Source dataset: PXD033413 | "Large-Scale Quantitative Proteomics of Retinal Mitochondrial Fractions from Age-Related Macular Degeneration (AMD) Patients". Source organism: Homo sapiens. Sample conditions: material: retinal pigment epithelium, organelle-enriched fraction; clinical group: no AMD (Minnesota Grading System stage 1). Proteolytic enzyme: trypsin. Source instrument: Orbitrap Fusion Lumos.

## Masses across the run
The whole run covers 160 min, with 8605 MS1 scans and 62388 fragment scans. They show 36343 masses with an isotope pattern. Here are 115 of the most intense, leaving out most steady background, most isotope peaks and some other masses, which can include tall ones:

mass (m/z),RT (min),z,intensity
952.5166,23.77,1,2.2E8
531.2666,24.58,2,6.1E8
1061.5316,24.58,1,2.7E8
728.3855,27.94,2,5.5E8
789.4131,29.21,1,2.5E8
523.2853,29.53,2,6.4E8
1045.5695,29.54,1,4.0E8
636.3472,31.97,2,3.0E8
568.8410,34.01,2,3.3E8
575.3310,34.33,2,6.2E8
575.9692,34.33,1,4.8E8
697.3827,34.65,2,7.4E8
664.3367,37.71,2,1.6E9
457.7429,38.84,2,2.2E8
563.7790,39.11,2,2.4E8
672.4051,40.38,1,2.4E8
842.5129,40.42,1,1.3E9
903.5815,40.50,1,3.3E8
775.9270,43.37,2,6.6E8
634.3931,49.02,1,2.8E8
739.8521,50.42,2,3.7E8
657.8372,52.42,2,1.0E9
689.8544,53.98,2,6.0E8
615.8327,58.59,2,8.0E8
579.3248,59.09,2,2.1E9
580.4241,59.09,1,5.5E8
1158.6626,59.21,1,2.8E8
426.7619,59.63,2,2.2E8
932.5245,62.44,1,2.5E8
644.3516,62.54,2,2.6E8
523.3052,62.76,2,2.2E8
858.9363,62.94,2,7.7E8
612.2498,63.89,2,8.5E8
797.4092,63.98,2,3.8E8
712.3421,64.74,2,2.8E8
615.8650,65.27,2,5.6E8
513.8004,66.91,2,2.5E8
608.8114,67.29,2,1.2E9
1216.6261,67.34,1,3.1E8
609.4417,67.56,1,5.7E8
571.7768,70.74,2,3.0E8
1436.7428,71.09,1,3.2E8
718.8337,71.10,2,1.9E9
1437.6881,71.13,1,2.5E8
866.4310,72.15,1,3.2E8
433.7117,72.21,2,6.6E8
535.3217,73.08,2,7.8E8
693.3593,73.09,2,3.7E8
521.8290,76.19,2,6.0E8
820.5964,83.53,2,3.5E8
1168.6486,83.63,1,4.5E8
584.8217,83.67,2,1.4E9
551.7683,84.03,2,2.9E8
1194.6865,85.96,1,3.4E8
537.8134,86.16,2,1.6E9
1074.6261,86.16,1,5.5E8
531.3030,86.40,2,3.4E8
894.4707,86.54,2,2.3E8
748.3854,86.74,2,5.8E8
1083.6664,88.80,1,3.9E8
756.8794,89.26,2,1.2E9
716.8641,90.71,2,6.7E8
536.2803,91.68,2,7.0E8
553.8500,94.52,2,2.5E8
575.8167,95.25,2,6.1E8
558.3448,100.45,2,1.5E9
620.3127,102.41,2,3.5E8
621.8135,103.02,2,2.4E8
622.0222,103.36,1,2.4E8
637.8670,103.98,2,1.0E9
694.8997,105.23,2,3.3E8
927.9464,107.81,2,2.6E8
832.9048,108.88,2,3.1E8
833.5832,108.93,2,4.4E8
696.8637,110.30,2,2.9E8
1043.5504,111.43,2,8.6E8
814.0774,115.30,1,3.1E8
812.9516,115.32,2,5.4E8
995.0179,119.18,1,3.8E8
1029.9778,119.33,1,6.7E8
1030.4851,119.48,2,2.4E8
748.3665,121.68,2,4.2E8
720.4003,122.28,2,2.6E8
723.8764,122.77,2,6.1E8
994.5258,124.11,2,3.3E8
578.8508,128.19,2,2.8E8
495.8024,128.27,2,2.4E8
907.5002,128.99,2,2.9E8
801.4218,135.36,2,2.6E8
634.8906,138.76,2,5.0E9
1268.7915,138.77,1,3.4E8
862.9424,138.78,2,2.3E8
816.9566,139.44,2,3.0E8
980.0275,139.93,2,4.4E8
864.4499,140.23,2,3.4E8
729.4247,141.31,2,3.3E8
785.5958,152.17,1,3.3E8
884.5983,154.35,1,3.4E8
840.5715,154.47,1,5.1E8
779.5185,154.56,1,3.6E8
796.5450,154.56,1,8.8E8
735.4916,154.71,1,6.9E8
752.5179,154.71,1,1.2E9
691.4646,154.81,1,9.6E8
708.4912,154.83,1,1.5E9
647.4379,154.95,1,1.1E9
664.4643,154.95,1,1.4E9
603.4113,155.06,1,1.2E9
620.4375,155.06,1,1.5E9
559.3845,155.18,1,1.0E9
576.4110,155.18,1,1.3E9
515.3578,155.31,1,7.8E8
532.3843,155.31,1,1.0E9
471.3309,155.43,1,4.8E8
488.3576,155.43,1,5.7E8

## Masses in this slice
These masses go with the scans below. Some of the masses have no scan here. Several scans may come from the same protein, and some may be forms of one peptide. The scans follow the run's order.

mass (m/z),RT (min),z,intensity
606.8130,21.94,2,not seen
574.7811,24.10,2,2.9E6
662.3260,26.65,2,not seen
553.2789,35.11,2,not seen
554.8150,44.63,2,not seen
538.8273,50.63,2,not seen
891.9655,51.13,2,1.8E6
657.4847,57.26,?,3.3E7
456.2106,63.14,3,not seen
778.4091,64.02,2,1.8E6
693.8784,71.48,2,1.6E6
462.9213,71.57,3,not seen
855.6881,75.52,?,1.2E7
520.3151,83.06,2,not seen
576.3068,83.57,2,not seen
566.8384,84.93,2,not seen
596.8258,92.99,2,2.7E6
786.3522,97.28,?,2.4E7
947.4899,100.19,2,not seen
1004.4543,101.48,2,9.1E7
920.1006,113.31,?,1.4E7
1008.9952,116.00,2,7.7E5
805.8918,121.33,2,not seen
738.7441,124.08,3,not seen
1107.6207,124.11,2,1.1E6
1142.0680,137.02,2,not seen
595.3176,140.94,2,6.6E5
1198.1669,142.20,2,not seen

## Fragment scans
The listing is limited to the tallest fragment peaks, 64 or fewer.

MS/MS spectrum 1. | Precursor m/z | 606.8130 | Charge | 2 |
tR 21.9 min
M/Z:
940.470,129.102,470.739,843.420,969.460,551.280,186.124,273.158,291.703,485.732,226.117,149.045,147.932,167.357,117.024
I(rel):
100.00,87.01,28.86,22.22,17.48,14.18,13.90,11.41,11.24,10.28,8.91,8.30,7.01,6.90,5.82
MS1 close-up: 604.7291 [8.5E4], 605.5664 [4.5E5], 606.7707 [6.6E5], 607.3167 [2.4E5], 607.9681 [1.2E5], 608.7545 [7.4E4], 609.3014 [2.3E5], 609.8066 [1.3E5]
Peptide candidates:
1. GKSPYDPRHR	strong, 90%
Interpreted peaks:
mz,ion
186.124,b2+
273.158,b3+
470.739,y7++
843.420,y6+
940.470,y7+

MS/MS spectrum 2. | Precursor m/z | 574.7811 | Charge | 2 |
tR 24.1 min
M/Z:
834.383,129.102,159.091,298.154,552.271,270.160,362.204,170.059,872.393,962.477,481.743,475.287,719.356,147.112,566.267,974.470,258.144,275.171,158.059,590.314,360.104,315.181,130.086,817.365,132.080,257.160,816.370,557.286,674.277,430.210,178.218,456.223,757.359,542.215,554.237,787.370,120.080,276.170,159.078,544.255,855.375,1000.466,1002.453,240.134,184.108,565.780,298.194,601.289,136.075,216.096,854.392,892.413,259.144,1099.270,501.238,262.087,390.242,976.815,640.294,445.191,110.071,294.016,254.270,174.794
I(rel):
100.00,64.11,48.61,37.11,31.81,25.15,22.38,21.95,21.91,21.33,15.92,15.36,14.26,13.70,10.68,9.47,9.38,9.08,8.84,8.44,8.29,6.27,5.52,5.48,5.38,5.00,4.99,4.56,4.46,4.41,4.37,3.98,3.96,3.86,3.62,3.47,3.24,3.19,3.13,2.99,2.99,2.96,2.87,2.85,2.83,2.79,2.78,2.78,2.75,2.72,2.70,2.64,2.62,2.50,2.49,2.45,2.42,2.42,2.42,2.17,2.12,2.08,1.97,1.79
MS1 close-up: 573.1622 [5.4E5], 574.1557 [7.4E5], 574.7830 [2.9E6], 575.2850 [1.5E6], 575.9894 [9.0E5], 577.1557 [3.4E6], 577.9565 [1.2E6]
Peptide candidates:
1. WKDEDISQK	very strong, 99%
Interpreted peaks:
mz,ion
129.102,y1-H2O+
130.086,y1-NH3+
147.112,y1+
159.091,W immonium
216.096,SQ internal
257.160,y2-H2O+
258.144,y2-NH3+
275.171,y2+
298.154,b2-NH3+
315.181,b2+
360.104,DED internal
362.204,y3+
430.210,b3+
445.191,EDIS internal
475.287,y4+
481.743,y8++
565.780,precursor-H2O++
566.267,precursor-NH3++
590.314,y5+
674.277,b5+
719.356,y6+
816.370,y7-H2O+
834.383,y7+
962.477,y8+
1002.453,b8+

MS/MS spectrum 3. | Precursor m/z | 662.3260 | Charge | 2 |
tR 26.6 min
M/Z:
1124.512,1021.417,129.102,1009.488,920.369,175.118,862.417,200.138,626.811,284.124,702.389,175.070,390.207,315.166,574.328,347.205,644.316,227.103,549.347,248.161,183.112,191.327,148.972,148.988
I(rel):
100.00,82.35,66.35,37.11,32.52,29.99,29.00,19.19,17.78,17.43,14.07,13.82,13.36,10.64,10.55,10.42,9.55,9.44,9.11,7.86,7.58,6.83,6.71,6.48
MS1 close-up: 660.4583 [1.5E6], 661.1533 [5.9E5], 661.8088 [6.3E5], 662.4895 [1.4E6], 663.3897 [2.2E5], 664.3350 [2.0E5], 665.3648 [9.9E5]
Peptide candidates:
1. AKDFC(cam)QNIATR	very strong, 99%
Interpreted peaks:
mz,ion
175.118,y1+
183.112,b2-NH3+
200.138,b2+
315.166,b3+
347.205,y3+
574.328,y5+
626.811,y10++
702.389,y6+
862.417,y7+
1009.488,y8+
1124.512,y9+

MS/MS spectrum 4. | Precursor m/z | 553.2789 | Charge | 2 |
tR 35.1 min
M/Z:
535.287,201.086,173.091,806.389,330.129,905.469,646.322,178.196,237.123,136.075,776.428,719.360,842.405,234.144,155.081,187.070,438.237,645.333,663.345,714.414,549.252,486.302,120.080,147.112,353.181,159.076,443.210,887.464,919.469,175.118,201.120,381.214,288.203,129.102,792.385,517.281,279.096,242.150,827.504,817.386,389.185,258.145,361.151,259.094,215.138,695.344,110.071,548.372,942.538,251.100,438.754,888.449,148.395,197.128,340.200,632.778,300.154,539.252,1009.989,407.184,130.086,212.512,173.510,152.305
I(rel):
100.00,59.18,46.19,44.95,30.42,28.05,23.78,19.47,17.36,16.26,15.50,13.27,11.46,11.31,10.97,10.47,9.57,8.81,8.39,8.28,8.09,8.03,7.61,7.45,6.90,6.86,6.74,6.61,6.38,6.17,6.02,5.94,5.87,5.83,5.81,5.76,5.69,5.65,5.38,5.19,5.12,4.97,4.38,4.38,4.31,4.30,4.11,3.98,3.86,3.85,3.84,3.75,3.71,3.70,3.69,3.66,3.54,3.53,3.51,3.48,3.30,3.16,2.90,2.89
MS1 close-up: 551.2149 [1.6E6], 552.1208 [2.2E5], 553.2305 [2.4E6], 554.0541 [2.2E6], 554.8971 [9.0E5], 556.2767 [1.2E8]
Peptide candidates:
1. AEELQPGFSK	very strong, 99%
Interpreted peaks:
mz,ion
120.080,F immonium
129.102,y1-H2O+
130.086,y1-NH3+
147.112,y1+
155.081,PG internal
173.091,a2+
201.086,b2+
234.144,y2+
242.150,LQ internal
330.129,b3+
381.214,y3+
438.237,y4+
443.210,b4+
517.281,y5-H2O+
535.287,y5+
645.333,y6-H2O+
646.322,y6-NH3+
663.345,y6+
776.428,y7+
887.464,y8-H2O+
888.449,y8-NH3+
905.469,y8+

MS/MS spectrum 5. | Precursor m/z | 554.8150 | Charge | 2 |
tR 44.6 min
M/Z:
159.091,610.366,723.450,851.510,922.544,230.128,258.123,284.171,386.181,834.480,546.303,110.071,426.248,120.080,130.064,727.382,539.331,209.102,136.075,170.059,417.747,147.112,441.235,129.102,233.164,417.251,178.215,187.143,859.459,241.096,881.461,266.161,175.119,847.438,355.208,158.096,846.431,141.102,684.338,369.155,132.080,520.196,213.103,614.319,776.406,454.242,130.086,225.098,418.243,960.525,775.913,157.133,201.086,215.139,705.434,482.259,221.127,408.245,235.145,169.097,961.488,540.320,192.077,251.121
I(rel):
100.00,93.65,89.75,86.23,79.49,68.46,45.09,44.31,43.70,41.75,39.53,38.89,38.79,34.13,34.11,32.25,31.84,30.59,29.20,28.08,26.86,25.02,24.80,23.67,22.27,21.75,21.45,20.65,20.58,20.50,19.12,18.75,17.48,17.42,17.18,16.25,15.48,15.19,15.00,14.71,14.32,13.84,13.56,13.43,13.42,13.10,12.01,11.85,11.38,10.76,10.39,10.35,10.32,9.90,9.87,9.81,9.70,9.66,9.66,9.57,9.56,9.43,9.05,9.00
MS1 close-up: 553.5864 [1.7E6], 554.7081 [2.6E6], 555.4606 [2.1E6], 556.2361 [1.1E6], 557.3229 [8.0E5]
Peptide candidates:
1. WAQLAIAAHK	very strong, 99%
Interpreted peaks:
mz,ion
110.071,H immonium
129.102,y1-H2O+
130.086,y1-NH3+
147.112,y1+
159.091,W immonium
209.102,AH internal
230.128,a2+
258.123,b2+
266.161,y2-H2O+
284.171,y2+
355.208,y3+
369.155,b3-NH3+
386.181,b3+
417.747,y8-NH3++
426.248,y4+
539.331,y5+
546.303,precursor-NH3++
610.366,y6+
723.450,y7+
834.480,y8-NH3+
851.510,y8+
922.544,y9+

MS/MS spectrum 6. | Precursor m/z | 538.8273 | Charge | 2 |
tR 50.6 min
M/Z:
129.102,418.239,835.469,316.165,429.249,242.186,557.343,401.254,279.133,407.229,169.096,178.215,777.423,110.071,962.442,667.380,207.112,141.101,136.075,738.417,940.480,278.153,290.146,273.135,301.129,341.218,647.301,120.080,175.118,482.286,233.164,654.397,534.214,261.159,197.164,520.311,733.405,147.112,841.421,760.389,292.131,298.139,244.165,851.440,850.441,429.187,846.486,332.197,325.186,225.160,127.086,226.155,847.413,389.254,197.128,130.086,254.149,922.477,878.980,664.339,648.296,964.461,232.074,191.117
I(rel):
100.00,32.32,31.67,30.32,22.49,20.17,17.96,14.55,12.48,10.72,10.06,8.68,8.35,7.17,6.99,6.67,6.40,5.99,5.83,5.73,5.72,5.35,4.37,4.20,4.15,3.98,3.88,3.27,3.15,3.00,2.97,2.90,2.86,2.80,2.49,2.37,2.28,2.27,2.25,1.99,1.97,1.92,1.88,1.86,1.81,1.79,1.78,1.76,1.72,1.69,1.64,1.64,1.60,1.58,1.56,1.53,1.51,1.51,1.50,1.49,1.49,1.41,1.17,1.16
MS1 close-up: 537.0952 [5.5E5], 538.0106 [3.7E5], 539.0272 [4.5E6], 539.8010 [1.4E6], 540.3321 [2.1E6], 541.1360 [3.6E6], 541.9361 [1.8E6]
Peptide candidates:
1. LKPAFIKPY	very strong, 99%
Interpreted peaks:
mz,ion
120.080,F immonium
136.075,Y immonium
197.128,b4-NH3++
225.160,b2-NH3+
242.186,b2+
279.133,y2+
316.165,PAF internal
332.197,AFI internal
389.254,FIK internal
407.229,y3+
418.239,y7++
429.249,PAFI internal
482.286,y8++
520.311,y4+
557.343,b5+
654.397,PAFIKP internal
667.380,y5+
738.417,y6+
835.469,y7+

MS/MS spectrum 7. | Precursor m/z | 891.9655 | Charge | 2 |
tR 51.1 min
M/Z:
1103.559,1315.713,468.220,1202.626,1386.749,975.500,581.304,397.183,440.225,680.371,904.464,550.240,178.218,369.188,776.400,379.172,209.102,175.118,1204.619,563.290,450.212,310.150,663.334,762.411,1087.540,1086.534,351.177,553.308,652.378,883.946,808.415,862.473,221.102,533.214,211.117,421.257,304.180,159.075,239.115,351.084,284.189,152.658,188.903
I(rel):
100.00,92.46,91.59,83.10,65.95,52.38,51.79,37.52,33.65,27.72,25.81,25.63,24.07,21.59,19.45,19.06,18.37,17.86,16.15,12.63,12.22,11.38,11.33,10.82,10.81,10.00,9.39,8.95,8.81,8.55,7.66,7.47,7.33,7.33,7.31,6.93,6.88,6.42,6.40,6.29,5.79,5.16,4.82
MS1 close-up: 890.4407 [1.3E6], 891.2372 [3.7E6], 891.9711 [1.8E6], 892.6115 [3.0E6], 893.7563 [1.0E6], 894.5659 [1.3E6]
Peptide candidates:
1. SATHALVQAQLIC(cam)SGAR	very strong, 99%
Interpreted peaks:
mz,ion
159.075,b2+
175.118,y1+
209.102,HA internal
211.117,TH-CO internal
221.102,TH-H2O internal
239.115,TH internal
310.150,ATH internal
369.188,a4+
379.172,b4-H2O+
397.183,b4+
421.257,HALV internal
440.225,a5+
450.212,b5-H2O+
468.220,b5+
533.214,y5-NH3+
550.240,y5+
553.308,a6+
563.290,b6-H2O+
581.304,b6+
652.378,a7+
680.371,b7+
762.411,y14++
776.400,y7+
904.464,y8+
975.500,y9+
1086.534,y10-NH3+
1087.540,y10-NH3+ iso1
1103.559,y10+
1202.626,y11+
1315.713,y12+
1386.749,y13+

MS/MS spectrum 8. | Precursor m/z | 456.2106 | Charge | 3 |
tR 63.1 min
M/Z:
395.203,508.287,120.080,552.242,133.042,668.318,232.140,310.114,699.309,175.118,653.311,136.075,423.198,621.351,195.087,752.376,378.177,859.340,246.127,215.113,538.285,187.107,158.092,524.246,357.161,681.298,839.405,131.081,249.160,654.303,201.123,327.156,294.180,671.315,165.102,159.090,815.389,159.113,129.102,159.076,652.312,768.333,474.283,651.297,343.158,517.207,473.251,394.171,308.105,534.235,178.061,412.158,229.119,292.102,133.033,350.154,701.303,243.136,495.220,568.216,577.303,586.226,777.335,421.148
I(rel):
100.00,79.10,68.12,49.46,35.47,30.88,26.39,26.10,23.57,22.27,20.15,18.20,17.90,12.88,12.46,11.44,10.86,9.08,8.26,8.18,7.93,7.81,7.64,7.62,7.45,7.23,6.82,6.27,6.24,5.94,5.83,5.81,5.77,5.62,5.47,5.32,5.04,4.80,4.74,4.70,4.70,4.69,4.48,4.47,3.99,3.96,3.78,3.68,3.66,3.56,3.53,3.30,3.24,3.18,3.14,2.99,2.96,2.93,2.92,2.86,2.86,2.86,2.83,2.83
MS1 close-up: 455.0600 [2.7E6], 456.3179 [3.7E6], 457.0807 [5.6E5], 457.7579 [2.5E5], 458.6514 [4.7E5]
Peptide candidates:
1. GHDLEFC(cam)LYGR	very strong, 99%
Interpreted peaks:
mz,ion
120.080,F immonium
133.042,C(cam) immonium
136.075,Y immonium
158.092,y1-NH3+
175.118,y1+
195.087,b2+
201.123,DL-CO internal
215.113,y2-NH3+
229.119,DL internal
232.140,y2+
243.136,LE internal
292.102,b3-H2O+
308.105,FC(cam) internal
310.114,b3+
350.154,b6++
378.177,y3-NH3+
395.203,y3+
423.198,b4+
495.220,HDLE internal
508.287,y4+
524.246,a5+
534.235,b5-H2O+
552.242,b5+
651.297,y5-NH3+
668.318,y5+
671.315,a6+
681.298,b6-H2O+
699.309,b6+
815.389,y6+
859.340,b7+

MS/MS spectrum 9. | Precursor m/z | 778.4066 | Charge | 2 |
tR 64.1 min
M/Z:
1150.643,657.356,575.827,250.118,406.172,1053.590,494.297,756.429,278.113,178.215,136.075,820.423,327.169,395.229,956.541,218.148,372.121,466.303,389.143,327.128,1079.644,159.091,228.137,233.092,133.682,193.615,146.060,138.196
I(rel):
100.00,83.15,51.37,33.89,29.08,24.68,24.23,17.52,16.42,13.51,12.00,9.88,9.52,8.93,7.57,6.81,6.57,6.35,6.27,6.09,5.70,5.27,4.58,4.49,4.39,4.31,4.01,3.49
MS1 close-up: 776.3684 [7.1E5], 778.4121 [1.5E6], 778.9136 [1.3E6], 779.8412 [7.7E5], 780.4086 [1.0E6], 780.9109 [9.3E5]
Peptide candidates:
1. NYQPPTVVPGGDLAK	very strong, 99%
Interpreted peaks:
mz,ion
136.075,Y immonium
218.148,y2+
250.118,a2+
278.113,b2+
327.128,PGGD internal
389.143,b3-NH3+
395.229,PPTV internal
406.172,b3+
494.297,PPTVV internal
575.827,y12++
657.356,y7+
756.429,y8+
956.541,y10+
1053.590,y11+
1150.643,y12+

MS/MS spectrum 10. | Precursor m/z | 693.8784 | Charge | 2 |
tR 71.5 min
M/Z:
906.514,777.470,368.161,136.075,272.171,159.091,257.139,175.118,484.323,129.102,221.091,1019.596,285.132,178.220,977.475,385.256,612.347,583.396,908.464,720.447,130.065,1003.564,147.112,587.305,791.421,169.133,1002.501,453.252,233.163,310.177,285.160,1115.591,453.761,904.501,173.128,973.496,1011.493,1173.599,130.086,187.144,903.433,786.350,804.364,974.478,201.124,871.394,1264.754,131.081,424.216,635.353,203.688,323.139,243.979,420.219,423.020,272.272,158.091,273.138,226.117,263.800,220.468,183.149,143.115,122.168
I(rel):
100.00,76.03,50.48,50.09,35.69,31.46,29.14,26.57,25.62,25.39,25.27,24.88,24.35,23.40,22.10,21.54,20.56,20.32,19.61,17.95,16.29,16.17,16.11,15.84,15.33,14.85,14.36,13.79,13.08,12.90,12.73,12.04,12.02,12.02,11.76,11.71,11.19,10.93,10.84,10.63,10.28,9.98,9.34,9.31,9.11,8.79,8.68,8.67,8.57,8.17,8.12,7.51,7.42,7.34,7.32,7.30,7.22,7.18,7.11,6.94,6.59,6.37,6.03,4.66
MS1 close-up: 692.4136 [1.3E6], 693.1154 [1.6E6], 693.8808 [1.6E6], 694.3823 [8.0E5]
Peptide candidates:
1. YGFIEGHVVIPR	very strong, 99%
Interpreted peaks:
mz,ion
136.075,Y immonium
158.091,y1-NH3+
175.118,y1+
221.091,b2+
272.171,y2+
368.161,b3+
385.256,y3+
453.761,y8++
484.323,y4+
583.396,y5+
612.347,y11++
720.447,y6+
777.470,y7+
786.350,b7-H2O+
804.364,b7+
903.433,b8+
906.514,y8+
1002.501,b9+
1019.596,y9+
1115.591,b10+

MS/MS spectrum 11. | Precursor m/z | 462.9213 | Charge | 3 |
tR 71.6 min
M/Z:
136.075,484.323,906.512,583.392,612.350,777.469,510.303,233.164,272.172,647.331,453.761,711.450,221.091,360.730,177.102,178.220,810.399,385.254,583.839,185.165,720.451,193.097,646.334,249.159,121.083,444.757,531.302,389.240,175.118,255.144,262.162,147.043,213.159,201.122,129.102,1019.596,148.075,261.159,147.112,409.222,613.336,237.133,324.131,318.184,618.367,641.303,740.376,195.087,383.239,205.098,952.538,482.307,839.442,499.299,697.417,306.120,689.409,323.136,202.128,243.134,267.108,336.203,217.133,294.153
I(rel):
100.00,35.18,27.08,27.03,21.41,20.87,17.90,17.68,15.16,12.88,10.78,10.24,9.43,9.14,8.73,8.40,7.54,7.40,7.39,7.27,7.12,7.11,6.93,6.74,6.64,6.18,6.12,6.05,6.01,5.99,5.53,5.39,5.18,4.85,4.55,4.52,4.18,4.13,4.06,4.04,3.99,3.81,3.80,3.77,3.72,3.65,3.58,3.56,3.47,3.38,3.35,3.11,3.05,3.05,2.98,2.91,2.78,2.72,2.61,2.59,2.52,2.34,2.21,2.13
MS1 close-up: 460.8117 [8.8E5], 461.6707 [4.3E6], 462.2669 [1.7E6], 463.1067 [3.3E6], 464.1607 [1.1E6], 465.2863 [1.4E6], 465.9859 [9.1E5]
Same neutral mass as scan 10, at another charge and at about the same time. The peaks in common include that scan's y4+, y5+, y6+, y7+, y8+, y8++, y9+ and y11++.
Peptide candidates:
1. YGFIEGHVVIPR	very strong, 99%
Interpreted peaks:
mz,ion
136.075,Y immonium
175.118,y1+
177.102,GF-CO internal
185.165,VI-CO internal
193.097,a2+
195.087,GH internal
205.098,GF internal
213.159,VI internal
221.091,b2+
233.164,FI-CO internal
237.133,HV internal
243.134,IE internal
255.144,y2-NH3+
261.159,FI internal
272.172,y2+
306.120,EGH-H2O internal
318.184,GFI internal
324.131,EGH internal
336.203,HVV internal
360.730,y6++
385.254,y3+
389.240,y7++
444.757,y8-H2O++
453.761,y8++
484.323,y4+
510.303,y9++
583.392,y5+
583.839,y10++
612.350,y11++
720.451,y6+
777.469,y7+
906.512,y8+
1019.596,y9+

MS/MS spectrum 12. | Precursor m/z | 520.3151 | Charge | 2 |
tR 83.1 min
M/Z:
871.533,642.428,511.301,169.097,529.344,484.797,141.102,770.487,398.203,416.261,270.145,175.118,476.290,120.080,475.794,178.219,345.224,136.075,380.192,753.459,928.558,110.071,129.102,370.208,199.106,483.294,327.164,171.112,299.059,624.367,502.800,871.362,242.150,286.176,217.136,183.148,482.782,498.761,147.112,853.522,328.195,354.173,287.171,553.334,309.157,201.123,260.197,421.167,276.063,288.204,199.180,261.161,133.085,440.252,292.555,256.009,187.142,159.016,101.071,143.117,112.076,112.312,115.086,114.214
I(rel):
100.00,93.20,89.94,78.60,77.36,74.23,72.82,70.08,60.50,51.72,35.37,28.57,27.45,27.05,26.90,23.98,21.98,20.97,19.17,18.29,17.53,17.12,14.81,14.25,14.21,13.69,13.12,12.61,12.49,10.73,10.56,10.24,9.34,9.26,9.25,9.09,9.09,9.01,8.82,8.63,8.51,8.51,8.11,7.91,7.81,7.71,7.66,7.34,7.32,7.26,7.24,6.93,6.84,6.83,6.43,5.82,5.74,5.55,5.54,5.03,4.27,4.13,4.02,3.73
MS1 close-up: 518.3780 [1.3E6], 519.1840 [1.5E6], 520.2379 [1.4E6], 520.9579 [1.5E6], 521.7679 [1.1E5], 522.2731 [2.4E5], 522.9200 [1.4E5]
Peptide candidates: no reliable match

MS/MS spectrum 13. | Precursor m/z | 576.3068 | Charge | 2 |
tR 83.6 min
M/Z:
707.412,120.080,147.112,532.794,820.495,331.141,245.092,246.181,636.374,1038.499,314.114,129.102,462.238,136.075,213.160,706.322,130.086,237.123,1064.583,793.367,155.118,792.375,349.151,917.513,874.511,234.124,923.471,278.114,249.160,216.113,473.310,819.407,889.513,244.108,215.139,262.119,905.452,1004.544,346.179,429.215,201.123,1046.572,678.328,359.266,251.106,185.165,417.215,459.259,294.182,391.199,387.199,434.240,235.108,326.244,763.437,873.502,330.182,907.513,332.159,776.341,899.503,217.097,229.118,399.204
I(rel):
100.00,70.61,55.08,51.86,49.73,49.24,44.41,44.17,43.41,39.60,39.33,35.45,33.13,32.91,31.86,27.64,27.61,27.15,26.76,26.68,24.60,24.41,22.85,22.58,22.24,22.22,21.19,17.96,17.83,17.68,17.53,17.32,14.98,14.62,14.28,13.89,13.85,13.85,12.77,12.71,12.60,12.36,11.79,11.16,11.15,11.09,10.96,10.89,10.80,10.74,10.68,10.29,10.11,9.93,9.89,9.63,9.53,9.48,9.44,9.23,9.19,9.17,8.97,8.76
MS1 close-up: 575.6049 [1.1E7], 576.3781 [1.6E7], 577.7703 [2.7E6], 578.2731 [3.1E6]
Peptide candidates: unknown

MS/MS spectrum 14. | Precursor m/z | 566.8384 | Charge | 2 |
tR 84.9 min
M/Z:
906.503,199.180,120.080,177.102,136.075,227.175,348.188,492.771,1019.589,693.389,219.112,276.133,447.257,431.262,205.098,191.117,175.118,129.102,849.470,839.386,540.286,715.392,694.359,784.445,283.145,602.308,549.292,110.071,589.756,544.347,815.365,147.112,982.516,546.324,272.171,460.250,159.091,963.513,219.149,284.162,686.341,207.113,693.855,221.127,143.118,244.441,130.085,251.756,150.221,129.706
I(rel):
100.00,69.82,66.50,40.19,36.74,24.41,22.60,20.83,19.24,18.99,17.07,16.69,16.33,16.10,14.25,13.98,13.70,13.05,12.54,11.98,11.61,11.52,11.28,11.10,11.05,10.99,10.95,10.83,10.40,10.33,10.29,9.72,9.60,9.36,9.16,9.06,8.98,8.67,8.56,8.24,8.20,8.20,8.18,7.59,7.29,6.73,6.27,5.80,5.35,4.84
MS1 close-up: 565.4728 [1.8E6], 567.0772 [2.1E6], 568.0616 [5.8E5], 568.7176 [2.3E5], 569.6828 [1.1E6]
Peptide candidates:
1. ILGGVFVVGSGK	very strong, 99%
Interpreted peaks:
mz,ion
120.080,F immonium
129.102,y1-H2O+
130.085,y1-NH3+
147.112,y1+
199.180,a2+
227.175,b2+
348.188,y4+
447.257,y5+
546.324,y6+
693.389,y7+
849.470,y9+
906.503,y10+
1019.589,y11+

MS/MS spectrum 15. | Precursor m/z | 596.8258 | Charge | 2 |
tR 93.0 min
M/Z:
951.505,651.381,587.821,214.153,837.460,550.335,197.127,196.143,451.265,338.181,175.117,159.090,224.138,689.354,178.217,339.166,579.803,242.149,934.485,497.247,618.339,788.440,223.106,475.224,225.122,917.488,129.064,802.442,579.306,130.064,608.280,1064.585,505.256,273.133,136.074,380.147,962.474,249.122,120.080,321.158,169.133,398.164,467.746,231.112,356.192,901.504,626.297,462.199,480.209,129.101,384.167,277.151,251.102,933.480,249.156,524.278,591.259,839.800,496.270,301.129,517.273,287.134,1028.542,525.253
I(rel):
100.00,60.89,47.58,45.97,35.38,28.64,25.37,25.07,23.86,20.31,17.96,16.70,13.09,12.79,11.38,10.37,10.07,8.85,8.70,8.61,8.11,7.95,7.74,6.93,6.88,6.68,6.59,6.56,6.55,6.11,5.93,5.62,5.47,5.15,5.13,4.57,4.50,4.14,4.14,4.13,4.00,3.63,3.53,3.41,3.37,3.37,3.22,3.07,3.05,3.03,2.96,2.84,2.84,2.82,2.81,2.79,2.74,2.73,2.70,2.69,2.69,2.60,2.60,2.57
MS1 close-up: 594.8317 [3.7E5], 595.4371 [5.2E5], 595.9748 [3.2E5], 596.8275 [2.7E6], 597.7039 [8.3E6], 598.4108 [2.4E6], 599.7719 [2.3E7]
Peptide candidates:
1. QINWTVLYR	very strong, 99%
Interpreted peaks:
mz,ion
136.074,Y immonium
159.090,W immonium
175.117,y1+
214.153,a2+
224.138,b2-H2O+
225.122,b2-NH3+
242.149,b2+
273.133,NW-CO internal
277.151,LY internal
301.129,NW internal
321.158,y2-NH3+
338.181,y2+
339.166,b3-NH3+
356.192,b3+
451.265,y3+
467.746,y7-NH3++
524.278,y8-NH3++
550.335,y4+
587.821,precursor-H2O++
626.297,b5-NH3+
651.381,y5+
837.460,y6+
951.505,y7+
1064.585,y8+

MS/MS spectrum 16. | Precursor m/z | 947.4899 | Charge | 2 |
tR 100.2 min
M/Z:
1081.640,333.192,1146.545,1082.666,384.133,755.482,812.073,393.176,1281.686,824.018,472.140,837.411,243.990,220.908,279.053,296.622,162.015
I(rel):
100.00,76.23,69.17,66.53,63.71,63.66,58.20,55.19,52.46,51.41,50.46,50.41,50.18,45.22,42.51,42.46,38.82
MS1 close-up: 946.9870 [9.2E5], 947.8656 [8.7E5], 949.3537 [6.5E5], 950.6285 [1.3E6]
Peptide candidates:
1. TYQMTSTPTQPIVIWK	strong, 90%
Interpreted peaks:
mz,ion
333.192,y2+
393.176,b3+
755.482,y6+
1081.640,y9+

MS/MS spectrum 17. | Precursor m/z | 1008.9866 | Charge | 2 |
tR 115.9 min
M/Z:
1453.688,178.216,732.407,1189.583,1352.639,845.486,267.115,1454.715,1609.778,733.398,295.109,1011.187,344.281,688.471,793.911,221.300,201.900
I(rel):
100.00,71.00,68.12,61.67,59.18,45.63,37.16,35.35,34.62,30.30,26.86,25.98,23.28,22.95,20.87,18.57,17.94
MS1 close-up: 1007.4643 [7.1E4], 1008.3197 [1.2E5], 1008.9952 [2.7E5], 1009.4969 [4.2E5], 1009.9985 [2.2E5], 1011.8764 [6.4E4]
Peptide candidates:
1. YMIGVTYGGDDIPLSPYR	strong, 90%
Interpreted peaks:
mz,ion
267.115,a2+
295.109,b2+
732.407,y6+
845.486,y7+
1189.583,y11+
1352.639,y12+
1453.688,y13+
1609.778,y15+

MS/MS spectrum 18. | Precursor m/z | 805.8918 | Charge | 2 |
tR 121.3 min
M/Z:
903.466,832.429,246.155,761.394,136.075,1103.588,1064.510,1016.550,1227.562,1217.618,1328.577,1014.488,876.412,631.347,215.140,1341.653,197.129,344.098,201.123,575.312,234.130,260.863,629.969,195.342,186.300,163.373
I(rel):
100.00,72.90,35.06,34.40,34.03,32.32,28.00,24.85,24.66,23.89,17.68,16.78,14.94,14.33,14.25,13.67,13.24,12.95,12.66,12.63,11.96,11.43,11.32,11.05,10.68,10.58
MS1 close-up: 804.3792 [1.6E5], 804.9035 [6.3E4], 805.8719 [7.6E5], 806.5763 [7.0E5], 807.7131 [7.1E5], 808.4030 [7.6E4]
Peptide candidates:
1. ETYNSLAAWLTDAR	very strong, 99%
Interpreted peaks:
mz,ion
136.075,Y immonium
197.129,LT-H2O internal
201.123,SL internal
215.140,LT internal
246.155,y2+
575.312,y5+
761.394,y6+
832.429,y7+
903.466,y8+
1016.550,y9+
1103.588,y10+
1217.618,y11+

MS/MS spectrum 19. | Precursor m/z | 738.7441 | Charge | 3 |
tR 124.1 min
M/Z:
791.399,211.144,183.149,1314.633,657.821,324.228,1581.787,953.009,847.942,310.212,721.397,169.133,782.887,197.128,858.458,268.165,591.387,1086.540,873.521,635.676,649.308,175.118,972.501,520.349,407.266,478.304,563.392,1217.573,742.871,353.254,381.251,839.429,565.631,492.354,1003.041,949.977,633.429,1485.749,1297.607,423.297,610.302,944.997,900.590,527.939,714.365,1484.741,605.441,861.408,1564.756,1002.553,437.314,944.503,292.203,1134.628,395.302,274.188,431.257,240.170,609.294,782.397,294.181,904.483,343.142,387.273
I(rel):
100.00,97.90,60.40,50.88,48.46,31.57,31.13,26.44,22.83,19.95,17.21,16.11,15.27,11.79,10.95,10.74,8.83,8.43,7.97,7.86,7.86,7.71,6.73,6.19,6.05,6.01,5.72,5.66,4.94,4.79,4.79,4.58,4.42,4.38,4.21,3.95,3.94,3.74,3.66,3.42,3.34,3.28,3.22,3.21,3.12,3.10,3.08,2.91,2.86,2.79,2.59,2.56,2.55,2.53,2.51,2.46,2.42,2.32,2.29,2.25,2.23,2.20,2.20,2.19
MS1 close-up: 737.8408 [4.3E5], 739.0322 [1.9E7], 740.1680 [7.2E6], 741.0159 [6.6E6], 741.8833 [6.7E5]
Peptide candidates:
1. IPVPILPGLPMNNHGNYIVR	very strong, 99%
Interpreted peaks:
mz,ion
169.133,PV-CO internal
175.118,y1+
183.149,a2+
197.128,PV internal
211.144,b2+
268.165,LPG internal
274.188,y2+
292.203,b3-H2O+
294.181,PVP internal
310.212,b3+
324.228,PIL internal
343.142,PMN internal
381.251,ILPG internal
387.273,y3+
407.266,b4+
423.297,VPIL internal
478.304,PILPG internal
492.354,a5+
520.349,b5+
591.387,PILPGL internal
605.441,a6+
609.294,y10++
610.302,PGLPMN internal
633.429,b6+
635.676,y17+++
649.308,y11-NH3++
657.821,y11++
714.365,y12++
721.397,y6+
742.871,y13++
782.887,y14-NH3++
791.399,y14++
839.429,y15-NH3++
847.942,y15++
858.458,y7+
900.590,b9+
904.483,y16++
944.503,y17-NH3++
944.997,y17-NH3++ iso1
953.009,y17++
972.501,y8+
1002.553,y18++
1086.540,y9+
1217.573,y10+
1297.607,y11-NH3+
1314.633,y11+
1484.741,y13+
1485.749,y13+ iso1
1564.756,y14-NH3+
1581.787,y14+

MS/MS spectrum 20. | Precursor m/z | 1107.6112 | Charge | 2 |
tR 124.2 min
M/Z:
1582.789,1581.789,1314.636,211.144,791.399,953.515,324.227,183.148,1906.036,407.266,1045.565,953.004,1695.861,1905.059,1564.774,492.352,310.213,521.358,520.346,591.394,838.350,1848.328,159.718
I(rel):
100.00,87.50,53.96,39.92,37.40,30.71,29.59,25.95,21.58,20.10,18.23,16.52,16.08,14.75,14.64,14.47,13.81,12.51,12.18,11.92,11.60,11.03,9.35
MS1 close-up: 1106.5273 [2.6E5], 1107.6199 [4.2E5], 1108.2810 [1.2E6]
The same neutral mass as scan 19, at another charge and at about the same time. The peaks in common include scan 19's b2+, b3+, b4+, b5+, y11+, y14+, y14++ and y17++.
Peptide candidates:
1. IPVPILPGLPMNNHGNYIVR	strong, 90%
Interpreted peaks:
mz,ion
183.148,a2+
211.144,b2+
310.213,b3+
324.227,PIL internal
407.266,b4+
492.352,a5+
520.346,b5+
791.399,y14++
953.004,y17++
1314.636,y11+
1564.774,y14-NH3+
1581.789,y14+
1582.789,y14+ iso1

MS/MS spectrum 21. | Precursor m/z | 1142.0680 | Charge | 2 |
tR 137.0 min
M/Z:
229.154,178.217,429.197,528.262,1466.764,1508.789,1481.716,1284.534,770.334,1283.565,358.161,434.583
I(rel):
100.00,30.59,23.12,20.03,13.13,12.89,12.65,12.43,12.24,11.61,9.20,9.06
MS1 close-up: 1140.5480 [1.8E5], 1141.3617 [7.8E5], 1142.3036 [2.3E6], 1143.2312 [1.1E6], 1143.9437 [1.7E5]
Peptide candidates:
1. EVEAVIPDHC(cam)IFASNTSALPI	strong, 90%
Interpreted peaks:
mz,ion
229.154,y2+
358.161,b3+
429.197,b4+
528.262,b5+
1481.716,b13+

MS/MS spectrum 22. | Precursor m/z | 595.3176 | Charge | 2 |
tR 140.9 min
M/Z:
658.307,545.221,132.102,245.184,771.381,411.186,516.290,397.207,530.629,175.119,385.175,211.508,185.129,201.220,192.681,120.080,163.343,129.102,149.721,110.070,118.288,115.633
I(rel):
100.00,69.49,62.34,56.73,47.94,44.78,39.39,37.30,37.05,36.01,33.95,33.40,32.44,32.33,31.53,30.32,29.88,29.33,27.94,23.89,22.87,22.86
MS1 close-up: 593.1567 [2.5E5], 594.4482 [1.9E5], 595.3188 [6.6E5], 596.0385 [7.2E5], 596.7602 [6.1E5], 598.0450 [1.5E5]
Peptide candidates:
1. TDEQALLSSIL	very strong, 99%
Interpreted peaks:
mz,ion
132.102,y1+
245.184,y2+
545.221,b5+
658.307,b6+
771.381,b7+

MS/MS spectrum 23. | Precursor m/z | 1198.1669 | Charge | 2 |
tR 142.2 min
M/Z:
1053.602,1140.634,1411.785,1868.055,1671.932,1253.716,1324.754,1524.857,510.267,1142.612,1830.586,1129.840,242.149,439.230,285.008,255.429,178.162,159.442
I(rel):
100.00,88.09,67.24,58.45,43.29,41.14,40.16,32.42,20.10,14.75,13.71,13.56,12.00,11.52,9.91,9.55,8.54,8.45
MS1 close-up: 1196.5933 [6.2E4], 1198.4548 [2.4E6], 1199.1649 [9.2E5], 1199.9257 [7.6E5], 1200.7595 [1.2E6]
Peptide candidates:
1. GLAAAGSPVFLSALSPLGQQLLER	strong, 90%
Interpreted peaks:
mz,ion
242.149,b3+
510.267,b7-H2O+
1053.602,y9+
1140.634,y10+
1142.612,b13+
1253.716,y11+
1324.754,y12+
1411.785,y13+
1524.857,y14+
1671.932,y15+
1868.055,y17+

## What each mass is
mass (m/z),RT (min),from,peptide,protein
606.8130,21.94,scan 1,GKSPYDPRHR,SEMA3B
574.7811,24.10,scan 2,WKDEDISQK,HCCS
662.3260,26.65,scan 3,AKDFC(cam)QNIATR,MYO7A
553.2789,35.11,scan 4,AEELQPGFSK,RMDN3
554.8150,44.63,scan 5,WAQLAIAAHK,MYO7A
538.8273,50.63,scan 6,LKPAFIKPY,HADHB
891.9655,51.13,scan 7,SATHALVQAQLIC(cam)SGAR,ACOX2
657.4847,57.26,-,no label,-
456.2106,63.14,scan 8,GHDLEFC(cam)LYGR,SORT1
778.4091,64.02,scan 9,NYQPPTVVPGGDLAK,TUBA1A (or a close relative)
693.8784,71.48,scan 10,YGFIEGHVVIPR,CD44
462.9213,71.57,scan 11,YGFIEGHVVIPR,CD44
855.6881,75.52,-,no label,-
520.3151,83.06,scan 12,no label,-
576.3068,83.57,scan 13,no label,-
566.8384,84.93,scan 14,ILGGVFVVGSGK,PRXL2A
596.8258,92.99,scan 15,QINWTVLYR,RPL24
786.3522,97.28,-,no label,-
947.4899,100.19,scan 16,TYQMTSTPTQPIVIWK,LSR
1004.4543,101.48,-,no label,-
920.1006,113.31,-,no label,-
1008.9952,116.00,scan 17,YMIGVTYGGDDIPLSPYR,FLNB
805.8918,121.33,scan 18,ETYNSLAAWLTDAR,RAB4B
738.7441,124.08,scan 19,IPVPILPGLPMNNHGNYIVR,ETFDH
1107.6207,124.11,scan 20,IPVPILPGLPMNNHGNYIVR,ETFDH
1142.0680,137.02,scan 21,EVEAVIPDHC(cam)IFASNTSALPI,HADHA
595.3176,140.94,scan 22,TDEQALLSSIL,LAMTOR1
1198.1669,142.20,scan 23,GLAAAGSPVFLSALSPLGQQLLER,SLC16A8

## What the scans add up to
- Scans 3 and 5: 2 peptides of Unconventional myosin-VIIa (MYO7A, Q13402). These scans cover residues 1431-1440 and 1924-1934 of its 2215 residues.